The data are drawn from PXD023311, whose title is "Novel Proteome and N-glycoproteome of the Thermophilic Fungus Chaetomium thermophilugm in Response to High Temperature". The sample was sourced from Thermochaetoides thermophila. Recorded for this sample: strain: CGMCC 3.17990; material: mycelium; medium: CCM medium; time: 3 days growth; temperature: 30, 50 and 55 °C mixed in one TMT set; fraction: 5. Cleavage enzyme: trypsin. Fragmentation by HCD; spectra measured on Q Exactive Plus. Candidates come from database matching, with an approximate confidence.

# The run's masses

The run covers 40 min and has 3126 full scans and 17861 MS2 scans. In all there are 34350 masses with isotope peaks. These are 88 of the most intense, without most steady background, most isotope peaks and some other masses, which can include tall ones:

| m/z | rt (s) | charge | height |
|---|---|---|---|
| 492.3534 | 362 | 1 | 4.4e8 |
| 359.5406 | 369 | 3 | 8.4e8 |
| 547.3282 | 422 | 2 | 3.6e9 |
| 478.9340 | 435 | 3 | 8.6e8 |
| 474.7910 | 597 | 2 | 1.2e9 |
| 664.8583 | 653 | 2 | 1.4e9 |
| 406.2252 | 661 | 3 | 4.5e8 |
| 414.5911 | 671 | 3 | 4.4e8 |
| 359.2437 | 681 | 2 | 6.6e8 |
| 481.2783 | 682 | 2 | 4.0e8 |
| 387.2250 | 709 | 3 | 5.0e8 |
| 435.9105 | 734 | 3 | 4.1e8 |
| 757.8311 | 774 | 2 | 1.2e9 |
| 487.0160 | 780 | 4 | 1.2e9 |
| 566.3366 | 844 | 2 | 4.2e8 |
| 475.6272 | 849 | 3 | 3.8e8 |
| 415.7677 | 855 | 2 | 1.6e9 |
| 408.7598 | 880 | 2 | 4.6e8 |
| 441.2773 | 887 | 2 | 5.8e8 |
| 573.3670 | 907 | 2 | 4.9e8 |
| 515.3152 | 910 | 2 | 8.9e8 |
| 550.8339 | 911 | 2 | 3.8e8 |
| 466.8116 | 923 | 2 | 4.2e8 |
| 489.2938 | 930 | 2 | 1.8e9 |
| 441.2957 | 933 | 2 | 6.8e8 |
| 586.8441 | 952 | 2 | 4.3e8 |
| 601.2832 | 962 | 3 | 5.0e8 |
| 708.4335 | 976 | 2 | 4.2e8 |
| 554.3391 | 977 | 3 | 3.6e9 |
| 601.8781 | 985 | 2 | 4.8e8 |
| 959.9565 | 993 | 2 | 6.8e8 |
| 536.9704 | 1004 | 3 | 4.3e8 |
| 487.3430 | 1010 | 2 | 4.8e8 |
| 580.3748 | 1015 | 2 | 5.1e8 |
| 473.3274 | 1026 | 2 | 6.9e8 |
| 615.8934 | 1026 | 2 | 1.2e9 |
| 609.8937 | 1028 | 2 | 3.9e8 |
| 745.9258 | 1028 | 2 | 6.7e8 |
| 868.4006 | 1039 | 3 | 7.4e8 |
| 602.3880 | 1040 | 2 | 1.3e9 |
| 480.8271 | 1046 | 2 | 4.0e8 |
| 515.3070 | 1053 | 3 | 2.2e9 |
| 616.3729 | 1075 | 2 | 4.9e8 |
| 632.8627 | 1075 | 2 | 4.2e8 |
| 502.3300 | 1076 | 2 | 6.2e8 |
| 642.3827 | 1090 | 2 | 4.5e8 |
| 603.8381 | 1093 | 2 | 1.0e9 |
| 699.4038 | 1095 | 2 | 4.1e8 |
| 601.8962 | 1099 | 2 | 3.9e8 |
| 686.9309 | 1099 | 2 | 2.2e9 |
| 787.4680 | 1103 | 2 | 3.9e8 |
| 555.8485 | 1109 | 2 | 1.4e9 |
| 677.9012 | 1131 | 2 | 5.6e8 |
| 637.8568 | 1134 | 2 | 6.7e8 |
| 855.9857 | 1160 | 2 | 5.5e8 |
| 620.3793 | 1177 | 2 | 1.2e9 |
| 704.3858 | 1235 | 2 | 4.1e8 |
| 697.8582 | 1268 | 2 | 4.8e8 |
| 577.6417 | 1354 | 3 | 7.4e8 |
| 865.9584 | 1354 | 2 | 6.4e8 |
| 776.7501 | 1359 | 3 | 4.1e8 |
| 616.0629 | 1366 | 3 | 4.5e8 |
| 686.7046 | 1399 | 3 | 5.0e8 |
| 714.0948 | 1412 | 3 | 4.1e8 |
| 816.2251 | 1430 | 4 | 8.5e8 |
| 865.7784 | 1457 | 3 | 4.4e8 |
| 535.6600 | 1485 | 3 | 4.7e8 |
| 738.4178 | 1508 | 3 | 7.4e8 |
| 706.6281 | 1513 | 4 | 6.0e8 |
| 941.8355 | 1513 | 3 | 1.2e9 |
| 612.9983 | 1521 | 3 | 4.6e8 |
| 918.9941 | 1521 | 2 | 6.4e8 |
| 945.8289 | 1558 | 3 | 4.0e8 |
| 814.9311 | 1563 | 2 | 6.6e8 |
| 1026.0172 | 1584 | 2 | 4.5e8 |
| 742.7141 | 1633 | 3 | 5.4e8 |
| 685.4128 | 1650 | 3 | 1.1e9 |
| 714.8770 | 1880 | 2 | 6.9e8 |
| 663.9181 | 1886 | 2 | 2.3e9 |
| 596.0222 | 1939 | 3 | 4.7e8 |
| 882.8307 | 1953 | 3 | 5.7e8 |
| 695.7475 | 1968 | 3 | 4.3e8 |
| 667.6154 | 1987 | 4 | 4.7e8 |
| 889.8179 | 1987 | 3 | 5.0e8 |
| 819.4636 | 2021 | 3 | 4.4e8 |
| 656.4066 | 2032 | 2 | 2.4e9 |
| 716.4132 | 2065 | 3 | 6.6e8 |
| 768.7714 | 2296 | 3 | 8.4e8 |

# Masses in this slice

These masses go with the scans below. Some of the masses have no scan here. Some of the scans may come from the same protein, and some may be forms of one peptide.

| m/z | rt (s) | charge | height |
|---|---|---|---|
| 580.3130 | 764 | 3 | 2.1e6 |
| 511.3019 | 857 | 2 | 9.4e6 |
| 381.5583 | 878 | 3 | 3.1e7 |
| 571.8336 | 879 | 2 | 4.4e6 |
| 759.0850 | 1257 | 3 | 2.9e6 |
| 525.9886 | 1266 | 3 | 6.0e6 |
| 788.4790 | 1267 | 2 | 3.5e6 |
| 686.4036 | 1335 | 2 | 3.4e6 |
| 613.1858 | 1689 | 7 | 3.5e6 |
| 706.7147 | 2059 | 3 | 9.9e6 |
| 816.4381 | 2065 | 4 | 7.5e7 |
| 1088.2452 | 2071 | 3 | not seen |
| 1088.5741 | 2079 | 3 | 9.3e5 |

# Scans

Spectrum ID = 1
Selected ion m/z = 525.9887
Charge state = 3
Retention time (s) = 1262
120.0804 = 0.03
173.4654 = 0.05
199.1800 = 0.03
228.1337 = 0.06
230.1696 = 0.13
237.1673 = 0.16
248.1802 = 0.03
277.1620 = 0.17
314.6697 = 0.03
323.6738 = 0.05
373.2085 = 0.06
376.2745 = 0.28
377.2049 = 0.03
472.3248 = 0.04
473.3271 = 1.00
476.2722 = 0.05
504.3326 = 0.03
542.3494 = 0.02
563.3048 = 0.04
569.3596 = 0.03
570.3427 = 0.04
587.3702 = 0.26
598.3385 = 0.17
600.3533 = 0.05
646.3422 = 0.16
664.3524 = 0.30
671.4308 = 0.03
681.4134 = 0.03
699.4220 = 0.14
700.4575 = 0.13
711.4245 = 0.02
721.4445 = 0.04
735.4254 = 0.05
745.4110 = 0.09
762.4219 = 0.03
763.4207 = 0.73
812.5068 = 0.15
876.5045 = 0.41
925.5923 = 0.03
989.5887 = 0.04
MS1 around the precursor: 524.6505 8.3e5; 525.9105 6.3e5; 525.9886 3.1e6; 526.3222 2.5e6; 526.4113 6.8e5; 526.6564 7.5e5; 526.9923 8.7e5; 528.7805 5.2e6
Best candidate: (tmt)-M(ox)VSTVILNPK(tmt)
Conf.: high, 99%
Not ruled out: nothing close
Source protein: Ribosomal protein s17 (CTHT_0013920, G0S1K4, Chaetomium thermophilum)
Fragment matches: 376.2745 [y1] | 473.3271 [y2] | 237.1673 [y2^2] | 587.3702 [y3] | 700.4575 [y4] | 377.2049 [b1] | 476.2722 [b2] | 563.3048 [b3] | 664.3524 [b4] | 763.4207 [b5] | 876.5045 [b6] | 989.5887 [b7] | 569.3596 [y3-H2O] | 570.3427 [y3-NH3] | 600.3533 [b4-CH4SO] | 646.3422 [b4-H2O] | 699.4220 [b5-CH4SO] | 745.4110 [b5-H2O] | 812.5068 [b6-CH4SO] | 925.5923 [b7-CH4SO] | 735.4254 [a5] | 228.1337 [internal LN] | 230.1696 [tag ion]

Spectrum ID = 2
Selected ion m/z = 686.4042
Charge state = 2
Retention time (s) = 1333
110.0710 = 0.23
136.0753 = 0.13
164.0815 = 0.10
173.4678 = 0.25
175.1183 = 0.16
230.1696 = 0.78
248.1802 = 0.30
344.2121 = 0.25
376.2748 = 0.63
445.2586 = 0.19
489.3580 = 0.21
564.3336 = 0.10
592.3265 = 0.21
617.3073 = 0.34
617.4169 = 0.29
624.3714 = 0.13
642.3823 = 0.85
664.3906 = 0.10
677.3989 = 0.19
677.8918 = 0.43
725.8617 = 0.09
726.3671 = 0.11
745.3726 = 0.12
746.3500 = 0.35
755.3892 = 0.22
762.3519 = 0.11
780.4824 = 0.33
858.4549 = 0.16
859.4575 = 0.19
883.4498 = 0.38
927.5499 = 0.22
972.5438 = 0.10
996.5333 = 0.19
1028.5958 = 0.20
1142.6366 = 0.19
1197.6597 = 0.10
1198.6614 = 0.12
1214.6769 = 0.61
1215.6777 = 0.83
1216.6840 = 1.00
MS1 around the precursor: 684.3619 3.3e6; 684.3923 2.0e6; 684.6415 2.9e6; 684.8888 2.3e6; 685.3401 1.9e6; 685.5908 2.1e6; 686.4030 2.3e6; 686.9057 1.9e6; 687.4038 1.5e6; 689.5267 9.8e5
Best candidate: (tmt)-NTFYQLK(tmt)
Conf.: high, 99%
Not ruled out: nothing close
Source protein: Non-specific serine/threonine protein kinase (CTHT_0029300, G0S842, Chaetomium thermophilum)
Fragment matches: 376.2748 [y1] | 489.3580 [y2] | 617.4169 [y3] | 780.4824 [y4] | 927.5499 [y5] | 1028.5958 [y6] | 344.2121 [b1] | 445.2586 [b2] | 592.3265 [b3] | 755.3892 [b4] | 883.4498 [b5] | 996.5333 [b6] | 564.3336 [a3] | 677.3989 [parent-H2O^2] | 677.8918 [parent-NH3^2] | 136.0753 [immonium Y] | 230.1696 [tag ion]

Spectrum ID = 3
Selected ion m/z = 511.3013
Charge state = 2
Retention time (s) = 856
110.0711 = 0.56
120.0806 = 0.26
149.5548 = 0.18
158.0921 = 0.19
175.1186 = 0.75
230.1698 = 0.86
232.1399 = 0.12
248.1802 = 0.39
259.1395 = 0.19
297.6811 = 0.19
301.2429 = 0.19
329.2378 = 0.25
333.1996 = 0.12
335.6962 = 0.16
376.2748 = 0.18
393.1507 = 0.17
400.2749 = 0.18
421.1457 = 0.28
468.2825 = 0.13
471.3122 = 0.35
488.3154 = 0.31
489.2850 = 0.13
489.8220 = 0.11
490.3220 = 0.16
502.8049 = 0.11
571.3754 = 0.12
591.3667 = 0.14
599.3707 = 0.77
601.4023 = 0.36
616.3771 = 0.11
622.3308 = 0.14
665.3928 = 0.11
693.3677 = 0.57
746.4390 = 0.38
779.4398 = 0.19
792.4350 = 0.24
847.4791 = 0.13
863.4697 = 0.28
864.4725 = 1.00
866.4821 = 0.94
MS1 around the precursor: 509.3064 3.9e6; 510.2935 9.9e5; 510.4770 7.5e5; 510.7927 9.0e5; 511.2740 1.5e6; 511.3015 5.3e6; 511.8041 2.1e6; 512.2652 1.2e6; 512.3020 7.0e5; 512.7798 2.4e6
Best candidate: (tmt)-VAAQFTR
Conf.: high, 99%
Not ruled out: nothing close
Source protein: Uncharacterized protein (CTHT_0040070, G0S8R5, Chaetomium thermophilum)
Fragment matches: 175.1186 [y1] | 622.3308 [y5] | 693.3677 [y6] | 329.2378 [b1] | 400.2749 [b2] | 471.3122 [b3] | 599.3707 [b4] | 746.4390 [b5] | 847.4791 [b6] | 158.0921 [y1-NH3] | 259.1395 [y2-NH3] | 301.2429 [a1] | 571.3754 [a4] | 120.0806 [immonium F] | 230.1698 [tag ion]

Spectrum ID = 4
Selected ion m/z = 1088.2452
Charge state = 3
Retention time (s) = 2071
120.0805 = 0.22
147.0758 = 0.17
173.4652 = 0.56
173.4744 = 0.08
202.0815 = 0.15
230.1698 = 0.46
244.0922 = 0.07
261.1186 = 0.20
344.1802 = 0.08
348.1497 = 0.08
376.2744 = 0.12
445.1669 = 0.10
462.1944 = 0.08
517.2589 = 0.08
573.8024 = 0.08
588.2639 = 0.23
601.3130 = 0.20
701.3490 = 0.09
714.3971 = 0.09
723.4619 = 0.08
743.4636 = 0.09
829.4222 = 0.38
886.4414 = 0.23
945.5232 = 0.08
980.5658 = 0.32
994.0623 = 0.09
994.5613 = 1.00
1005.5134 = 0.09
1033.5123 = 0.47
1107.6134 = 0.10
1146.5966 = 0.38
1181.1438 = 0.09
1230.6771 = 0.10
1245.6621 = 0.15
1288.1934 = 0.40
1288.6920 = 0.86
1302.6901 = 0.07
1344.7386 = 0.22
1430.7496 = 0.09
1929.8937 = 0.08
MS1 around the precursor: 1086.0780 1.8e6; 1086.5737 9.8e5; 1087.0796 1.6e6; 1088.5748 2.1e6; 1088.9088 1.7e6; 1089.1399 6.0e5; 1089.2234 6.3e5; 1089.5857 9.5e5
Best candidate: (tmt)-QQDIDGFLVGGASLK(tmt)PEFVDIINSNQ
Conf.: high, 99%
Not ruled out: nothing close
Source protein: Triosephosphate isomerase (CTHT_0025650, G0S613, Chaetomium thermophilum)
Fragment matches: 147.0758 [y1] | 261.1186 [y2] | 348.1497 [y3] | 462.1944 [y4] | 601.3130 [b3] | 714.3971 [b4] | 829.4222 [b5] | 886.4414 [b6] | 1033.5123 [b7] | 1146.5966 [b8] | 1245.6621 [b9] | 1302.6901 [b10] | 1430.7496 [b12] | 994.5613 [b15^2] | 1107.6134 [b17^2] | 1181.1438 [b18^2] | 1230.6771 [b19^2] | 1288.1934 [b20^2] | 1344.7386 [b21^2] | 244.0922 [y2-NH3] | 445.1669 [y4-NH3] | 1005.5134 [a7] | 202.0815 [internal NS] | 588.2639 [internal PEFVD] | 701.3490 [internal PEFVDI] | 120.0805 [immonium F] | 230.1698 [tag ion] | 1288.6920 [b20^2+i]

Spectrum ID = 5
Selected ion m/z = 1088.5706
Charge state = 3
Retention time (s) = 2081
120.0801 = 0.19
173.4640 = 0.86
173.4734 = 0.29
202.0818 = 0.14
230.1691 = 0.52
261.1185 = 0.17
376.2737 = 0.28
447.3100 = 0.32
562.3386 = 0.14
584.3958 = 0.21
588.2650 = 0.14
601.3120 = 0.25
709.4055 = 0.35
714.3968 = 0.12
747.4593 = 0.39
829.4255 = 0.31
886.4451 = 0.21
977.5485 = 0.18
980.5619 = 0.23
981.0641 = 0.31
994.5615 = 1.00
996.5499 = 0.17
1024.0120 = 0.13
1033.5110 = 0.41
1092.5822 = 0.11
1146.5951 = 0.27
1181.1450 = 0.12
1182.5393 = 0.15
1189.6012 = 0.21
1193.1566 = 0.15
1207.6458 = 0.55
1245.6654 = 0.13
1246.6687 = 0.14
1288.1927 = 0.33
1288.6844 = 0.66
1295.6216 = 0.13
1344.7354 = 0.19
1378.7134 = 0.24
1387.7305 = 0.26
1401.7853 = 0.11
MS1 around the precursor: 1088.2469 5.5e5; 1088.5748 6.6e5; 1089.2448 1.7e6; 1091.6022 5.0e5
Against scan 4, this peptide measures about 0.98 Da heavier. The peaks in common include that scan's b7, b8, b9, b15^2, b18^2, b20^2, b21^2 and y2.
Best candidate: (tmt)-QQDIDGFLVGGASLK(tmt)PEFVDIIN(deam)SNQ
Conf.: medium, 65%
Not ruled out: (tmt)-QQDIDGFLVGGASLK(tmt)PEFVDIINSN(deam)Q - very low, 10%; (tmt)-QQDIDGFLVGGASLK(tmt)PEFVDIINSNQ picked at isotope +1 - very low, 10%; other - very low, 15%
Source protein: Triosephosphate isomerase (CTHT_0025650, G0S613, Chaetomium thermophilum)
Fragment matches for the leading candidate: 261.1185 [y2] | 601.3120 [b3] | 714.3968 [b4] | 829.4255 [b5] | 886.4451 [b6] | 1033.5110 [b7] | 1146.5951 [b8] | 1245.6654 [b9] | 994.5615 [b15^2] | 1181.1450 [b18^2] | 1288.1927 [b20^2] | 1344.7354 [b21^2] | 588.2650 [internal PEFVD] | 120.0801 [immonium F] | 230.1691 [tag ion] | 1246.6687 [b9+i] | 1288.6844 [b20^2+i]

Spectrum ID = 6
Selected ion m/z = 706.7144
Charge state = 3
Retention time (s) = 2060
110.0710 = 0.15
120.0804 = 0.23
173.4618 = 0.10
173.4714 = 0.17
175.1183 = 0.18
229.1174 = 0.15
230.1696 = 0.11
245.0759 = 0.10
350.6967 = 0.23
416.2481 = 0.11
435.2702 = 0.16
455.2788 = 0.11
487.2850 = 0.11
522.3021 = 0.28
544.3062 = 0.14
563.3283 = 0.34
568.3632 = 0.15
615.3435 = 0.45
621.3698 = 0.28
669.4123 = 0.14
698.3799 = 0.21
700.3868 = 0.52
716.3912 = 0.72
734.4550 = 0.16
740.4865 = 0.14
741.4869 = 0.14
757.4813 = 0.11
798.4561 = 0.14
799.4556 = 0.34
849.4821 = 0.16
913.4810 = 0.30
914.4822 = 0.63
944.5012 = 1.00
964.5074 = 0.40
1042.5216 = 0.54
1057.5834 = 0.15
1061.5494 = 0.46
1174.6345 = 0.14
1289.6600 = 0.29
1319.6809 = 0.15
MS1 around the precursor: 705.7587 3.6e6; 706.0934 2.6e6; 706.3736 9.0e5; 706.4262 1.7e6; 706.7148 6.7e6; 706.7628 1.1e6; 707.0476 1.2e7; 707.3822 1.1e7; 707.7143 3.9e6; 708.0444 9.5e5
Best candidate: (tmt)-WAGATIDLFDVHQLFR
Conf.: high, 99%
Not ruled out: nothing close
Source protein: Carbohydrate esterase family 16 protein (CTHT_0038570, G0S8M1, Chaetomium thermophilum)
Fragment matches: 175.1183 [y1] | 435.2702 [y3] | 563.3283 [y4] | 700.3868 [y5] | 350.6967 [y5^2] | 799.4556 [y6] | 914.4822 [y7] | 1061.5494 [y8] | 1174.6345 [y9] | 1289.6600 [y10] | 416.2481 [b1] | 487.2850 [b2] | 544.3062 [b3] | 615.3435 [b4] | 716.3912 [b5] | 944.5012 [b7] | 1057.5834 [b8] | 1319.6809 [b10] | 698.3799 [b5-H2O] | 229.1174 [internal ID] | 110.0710 [immonium H] | 120.0804 [immonium F] | 230.1696 [tag ion]

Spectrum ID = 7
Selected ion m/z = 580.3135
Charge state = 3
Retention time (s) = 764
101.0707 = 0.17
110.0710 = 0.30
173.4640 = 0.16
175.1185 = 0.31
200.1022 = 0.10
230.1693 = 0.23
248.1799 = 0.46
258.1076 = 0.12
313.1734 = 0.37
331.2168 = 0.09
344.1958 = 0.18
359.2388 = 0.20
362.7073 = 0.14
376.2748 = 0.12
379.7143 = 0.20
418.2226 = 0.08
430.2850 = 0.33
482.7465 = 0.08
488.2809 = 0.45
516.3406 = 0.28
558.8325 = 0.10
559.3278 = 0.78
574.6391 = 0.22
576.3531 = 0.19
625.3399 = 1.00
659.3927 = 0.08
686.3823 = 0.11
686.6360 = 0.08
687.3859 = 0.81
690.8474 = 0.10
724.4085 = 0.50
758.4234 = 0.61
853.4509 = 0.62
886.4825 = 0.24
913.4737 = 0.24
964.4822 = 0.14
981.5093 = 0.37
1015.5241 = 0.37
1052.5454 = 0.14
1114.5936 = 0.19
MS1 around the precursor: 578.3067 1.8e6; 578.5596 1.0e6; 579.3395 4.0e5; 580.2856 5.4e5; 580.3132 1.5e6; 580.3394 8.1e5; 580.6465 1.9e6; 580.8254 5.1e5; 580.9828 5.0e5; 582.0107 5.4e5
Best candidate: (tmt)-TVEQAQEVHEAIR
Conf.: high, 99%
Not ruled out: nothing close
Source protein: Triosephosphate isomerase (CTHT_0025650, G0S613, Chaetomium thermophilum)
Fragment matches: 175.1185 [y1] | 359.2388 [y3] | 488.2809 [y4] | 625.3399 [y5] | 313.1734 [y5^2] | 724.4085 [y6] | 362.7073 [y6^2] | 853.4509 [y7] | 981.5093 [y8] | 1052.5454 [y9] | 331.2168 [b1] | 430.2850 [b2] | 559.3278 [b3] | 687.3859 [b4] | 758.4234 [b5] | 886.4825 [b6] | 1015.5241 [b7] | 1114.5936 [b8] | 690.8474 [b10^2] | 418.2226 [y7-H2O^2] | 964.4822 [y8-NH3] | 482.7465 [y8-NH3^2] | 659.3927 [a4] | 574.6391 [parent-NH3^3] | 200.1022 [internal QA] | 258.1076 [internal EQ] | 101.0707 [immonium Q] | 110.0710 [immonium H] | 230.1693 [tag ion]

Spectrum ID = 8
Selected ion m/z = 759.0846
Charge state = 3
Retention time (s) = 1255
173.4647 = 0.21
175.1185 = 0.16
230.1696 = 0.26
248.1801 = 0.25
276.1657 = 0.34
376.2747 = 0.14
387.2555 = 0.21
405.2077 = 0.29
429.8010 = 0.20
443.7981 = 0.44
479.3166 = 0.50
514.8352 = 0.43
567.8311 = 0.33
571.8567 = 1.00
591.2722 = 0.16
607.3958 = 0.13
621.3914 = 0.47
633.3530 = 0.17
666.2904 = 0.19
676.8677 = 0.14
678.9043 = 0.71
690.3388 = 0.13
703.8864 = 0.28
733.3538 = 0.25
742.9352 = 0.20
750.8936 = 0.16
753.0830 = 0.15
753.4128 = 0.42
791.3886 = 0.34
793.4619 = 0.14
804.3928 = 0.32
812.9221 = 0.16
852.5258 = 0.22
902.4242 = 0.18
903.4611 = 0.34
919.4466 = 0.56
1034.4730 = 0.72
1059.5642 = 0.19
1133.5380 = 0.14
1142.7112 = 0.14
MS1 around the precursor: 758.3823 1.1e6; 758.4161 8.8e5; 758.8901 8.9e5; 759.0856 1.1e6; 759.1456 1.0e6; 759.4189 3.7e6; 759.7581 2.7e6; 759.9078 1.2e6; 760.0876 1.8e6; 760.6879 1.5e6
Best candidate: (tmt)-K(tmt)WLAANVN(deam)QTVADETR
Conf.: high, 99%
Not ruled out: nothing close
Source protein: Triosephosphate isomerase (CTHT_0025650, G0S613, Chaetomium thermophilum)
Fragment matches: 175.1185 [y1] | 276.1657 [y2] | 405.2077 [y3] | 591.2722 [y5] | 690.3388 [y6] | 791.3886 [y7] | 919.4466 [y8] | 1034.4730 [y9] | 1133.5380 [y10] | 387.2555 [b2^2] | 443.7981 [b3^2] | 479.3166 [b4^2] | 514.8352 [b5^2] | 1142.7112 [b6] | 571.8567 [b6^2] | 621.3914 [b7^2] | 678.9043 [b8^2] | 742.9352 [b9^2] | 793.4619 [b10^2] | 902.4242 [y8-NH3] | 753.0830 [parent-H2O^3] | 753.4128 [parent-NH3^3] | 230.1696 [tag ion]

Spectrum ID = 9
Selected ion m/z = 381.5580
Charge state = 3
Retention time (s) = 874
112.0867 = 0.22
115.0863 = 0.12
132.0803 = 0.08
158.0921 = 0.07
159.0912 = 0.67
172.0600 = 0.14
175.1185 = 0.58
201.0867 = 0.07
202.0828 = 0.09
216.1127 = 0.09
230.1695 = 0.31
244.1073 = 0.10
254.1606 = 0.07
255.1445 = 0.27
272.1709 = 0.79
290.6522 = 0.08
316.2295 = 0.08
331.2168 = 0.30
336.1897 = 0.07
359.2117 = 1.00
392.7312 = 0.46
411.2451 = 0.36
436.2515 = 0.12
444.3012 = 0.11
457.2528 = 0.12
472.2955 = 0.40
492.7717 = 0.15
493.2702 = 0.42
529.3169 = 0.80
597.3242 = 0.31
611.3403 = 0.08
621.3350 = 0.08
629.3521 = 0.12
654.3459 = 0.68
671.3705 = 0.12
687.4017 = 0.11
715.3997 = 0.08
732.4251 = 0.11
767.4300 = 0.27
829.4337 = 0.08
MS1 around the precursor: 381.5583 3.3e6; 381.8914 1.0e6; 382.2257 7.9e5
Best candidate: (tmt)-ELGWRPR
Conf.: fairly high, 90%
Not ruled out: nothing close
Fragment matches: 175.1185 [y1] | 272.1709 [y2] | 671.3705 [y5] | 336.1897 [y5^2] | 392.7312 [y6^2] | 359.2117 [b1] | 472.2955 [b2] | 529.3169 [b3] | 715.3997 [b4] | 436.2515 [b5^2] | 158.0921 [y1-NH3] | 254.1606 [y2-H2O] | 255.1445 [y2-NH3] | 411.2451 [y3-NH3] | 597.3242 [y4-NH3] | 654.3459 [y5-NH3] | 767.4300 [y6-NH3] | 331.2168 [a1] | 444.3012 [a2] | 687.4017 [a4] | 216.1127 [internal GW-CO] | 244.1073 [internal GW] | 112.0867 [immonium R-NH3] | 159.0912 [immonium W] | 230.1695 [tag ion]

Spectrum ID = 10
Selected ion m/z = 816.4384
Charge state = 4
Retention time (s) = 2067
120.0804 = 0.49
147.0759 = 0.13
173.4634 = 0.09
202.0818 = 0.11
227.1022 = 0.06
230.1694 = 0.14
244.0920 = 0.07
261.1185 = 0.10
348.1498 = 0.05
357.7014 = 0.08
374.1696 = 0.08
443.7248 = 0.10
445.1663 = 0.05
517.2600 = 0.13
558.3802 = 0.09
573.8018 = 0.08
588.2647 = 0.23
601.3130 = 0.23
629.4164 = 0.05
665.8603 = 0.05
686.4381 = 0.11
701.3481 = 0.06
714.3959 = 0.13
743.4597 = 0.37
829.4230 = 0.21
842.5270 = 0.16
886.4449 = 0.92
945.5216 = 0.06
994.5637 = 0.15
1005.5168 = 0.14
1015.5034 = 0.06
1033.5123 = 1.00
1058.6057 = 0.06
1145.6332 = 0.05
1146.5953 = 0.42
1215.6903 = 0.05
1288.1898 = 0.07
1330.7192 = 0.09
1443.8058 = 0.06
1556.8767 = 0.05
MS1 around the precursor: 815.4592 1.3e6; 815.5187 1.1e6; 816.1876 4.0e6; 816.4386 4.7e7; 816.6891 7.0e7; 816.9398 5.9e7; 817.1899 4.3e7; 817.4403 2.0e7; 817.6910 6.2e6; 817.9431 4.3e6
The same neutral mass as scan 4, at another charge and at about the same time. The peaks in common include scan 4's b6, b7, b8, b15^2, b20^2, y1, y2 and y3.
Best candidate: (tmt)-QQDIDGFLVGGASLK(tmt)PEFVDIINSNQ
Conf.: fairly high, 90%
Not ruled out: nothing close
Source protein: Triosephosphate isomerase (CTHT_0025650, G0S613, Chaetomium thermophilum)
Fragment matches: 147.0759 [y1] | 261.1185 [y2] | 348.1498 [y3] | 601.3130 [b3] | 714.3959 [b4] | 829.4230 [b5] | 886.4449 [b6] | 1033.5123 [b7] | 1146.5953 [b8] | 994.5637 [b15^2] | 1288.1898 [b20^2] | 244.0920 [y2-NH3] | 445.1663 [y4-NH3] | 1015.5034 [b7-H2O] | 1005.5168 [a7] | 202.0818 [internal NS] | 227.1022 [internal PE] | 374.1696 [internal PEF] | 558.3802 [internal SLK(tmt)] | 588.2647 [internal PEFVD] | 629.4164 [internal ASLK(tmt)] | 701.3481 [internal PEFVDI] | 120.0804 [immonium F] | 230.1694 [tag ion]

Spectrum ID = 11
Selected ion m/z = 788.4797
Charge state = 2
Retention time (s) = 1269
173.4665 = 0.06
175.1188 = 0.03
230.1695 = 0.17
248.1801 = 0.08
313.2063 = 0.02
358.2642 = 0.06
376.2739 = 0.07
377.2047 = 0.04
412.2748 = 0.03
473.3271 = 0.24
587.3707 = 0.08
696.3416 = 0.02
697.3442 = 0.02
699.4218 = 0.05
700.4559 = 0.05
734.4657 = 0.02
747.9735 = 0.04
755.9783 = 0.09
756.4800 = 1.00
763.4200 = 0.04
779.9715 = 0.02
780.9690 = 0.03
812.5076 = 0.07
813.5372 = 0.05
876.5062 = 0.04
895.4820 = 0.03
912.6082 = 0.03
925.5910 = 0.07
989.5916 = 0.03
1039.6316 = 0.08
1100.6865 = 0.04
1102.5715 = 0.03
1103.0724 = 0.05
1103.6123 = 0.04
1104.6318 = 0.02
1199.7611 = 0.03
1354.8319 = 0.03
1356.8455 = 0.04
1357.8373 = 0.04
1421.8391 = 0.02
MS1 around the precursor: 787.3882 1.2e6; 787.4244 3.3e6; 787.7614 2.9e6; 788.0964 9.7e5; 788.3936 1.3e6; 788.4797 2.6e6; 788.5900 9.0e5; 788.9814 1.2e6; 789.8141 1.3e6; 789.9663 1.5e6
Same neutral mass as scan 1, at another charge and at about the same time. The peaks in common include that scan's b1, b5, b6, b7, y1, y2, y3 and y4.
Best candidate: (tmt)-M(ox)VSTVILNPK(tmt)
Conf.: high, 99%
Not ruled out: nothing close
Source protein: Ribosomal protein s17 (CTHT_0013920, G0S1K4, Chaetomium thermophilum)
Fragment matches: 376.2739 [y1] | 473.3271 [y2] | 587.3707 [y3] | 700.4559 [y4] | 813.5372 [y5] | 912.6082 [y6] | 1100.6865 [y8] | 1199.7611 [y9] | 377.2047 [b1] | 763.4200 [b5] | 876.5062 [b6] | 989.5916 [b7] | 358.2642 [y1-H2O] | 412.2748 [b2-CH4SO] | 699.4218 [b5-CH4SO] | 812.5076 [b6-CH4SO] | 925.5910 [b7-CH4SO] | 1039.6316 [b8-CH4SO] | 756.4800 [parent-CH4SO^2] | 779.9715 [parent-NH3^2] | 230.1695 [tag ion]

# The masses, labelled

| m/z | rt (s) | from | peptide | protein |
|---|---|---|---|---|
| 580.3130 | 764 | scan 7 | (tmt)-TVEQAQEVHEAIR | Triosephosphate isomerase (G0S613) |
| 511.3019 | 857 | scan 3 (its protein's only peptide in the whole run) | (tmt)-VAAQFTR | Uncharacterized protein (G0S8R5) (rests on one peptide) |
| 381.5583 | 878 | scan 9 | (tmt)-ELGWRPR | - |
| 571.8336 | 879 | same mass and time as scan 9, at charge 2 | (tmt)-ELGWRPR | - |
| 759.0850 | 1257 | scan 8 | (tmt)-K(tmt)WLAANVN(deam)QTVADETR | Triosephosphate isomerase (G0S613) |
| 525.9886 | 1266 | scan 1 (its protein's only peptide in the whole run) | (tmt)-M(ox)VSTVILNPK(tmt) | Ribosomal protein s17 (G0S1K4) (rests on one peptide) |
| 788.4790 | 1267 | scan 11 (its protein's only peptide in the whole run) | (tmt)-M(ox)VSTVILNPK(tmt) | Ribosomal protein s17 (G0S1K4) (rests on one peptide) |
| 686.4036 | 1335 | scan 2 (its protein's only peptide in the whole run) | (tmt)-NTFYQLK(tmt) | Non-specific serine/threonine protein kinase (G0S842) (rests on one peptide) |
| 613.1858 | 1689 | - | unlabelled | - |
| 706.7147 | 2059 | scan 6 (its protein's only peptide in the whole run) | (tmt)-WAGATIDLFDVHQLFR | Carbohydrate esterase family 16 protein (G0S8M1) (rests on one peptide) |
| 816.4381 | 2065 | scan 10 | (tmt)-QQDIDGFLVGGASLK(tmt)PEFVDIINSNQ | Triosephosphate isomerase (G0S613) |
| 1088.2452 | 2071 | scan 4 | (tmt)-QQDIDGFLVGGASLK(tmt)PEFVDIINSNQ | Triosephosphate isomerase (G0S613) |
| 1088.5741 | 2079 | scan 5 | (tmt)-QQDIDGFLVGGASLK(tmt)PEFVDIIN(deam)SNQ (uncertain) | Triosephosphate isomerase (G0S613) |

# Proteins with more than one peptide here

- Scans 4, 5, 7, 8 and 10: 3 peptides of Triosephosphate isomerase (CTHT_0025650, G0S613, Chaetomium thermophilum). These scans cover residues 179-207 and 225-250 of its 250 residues.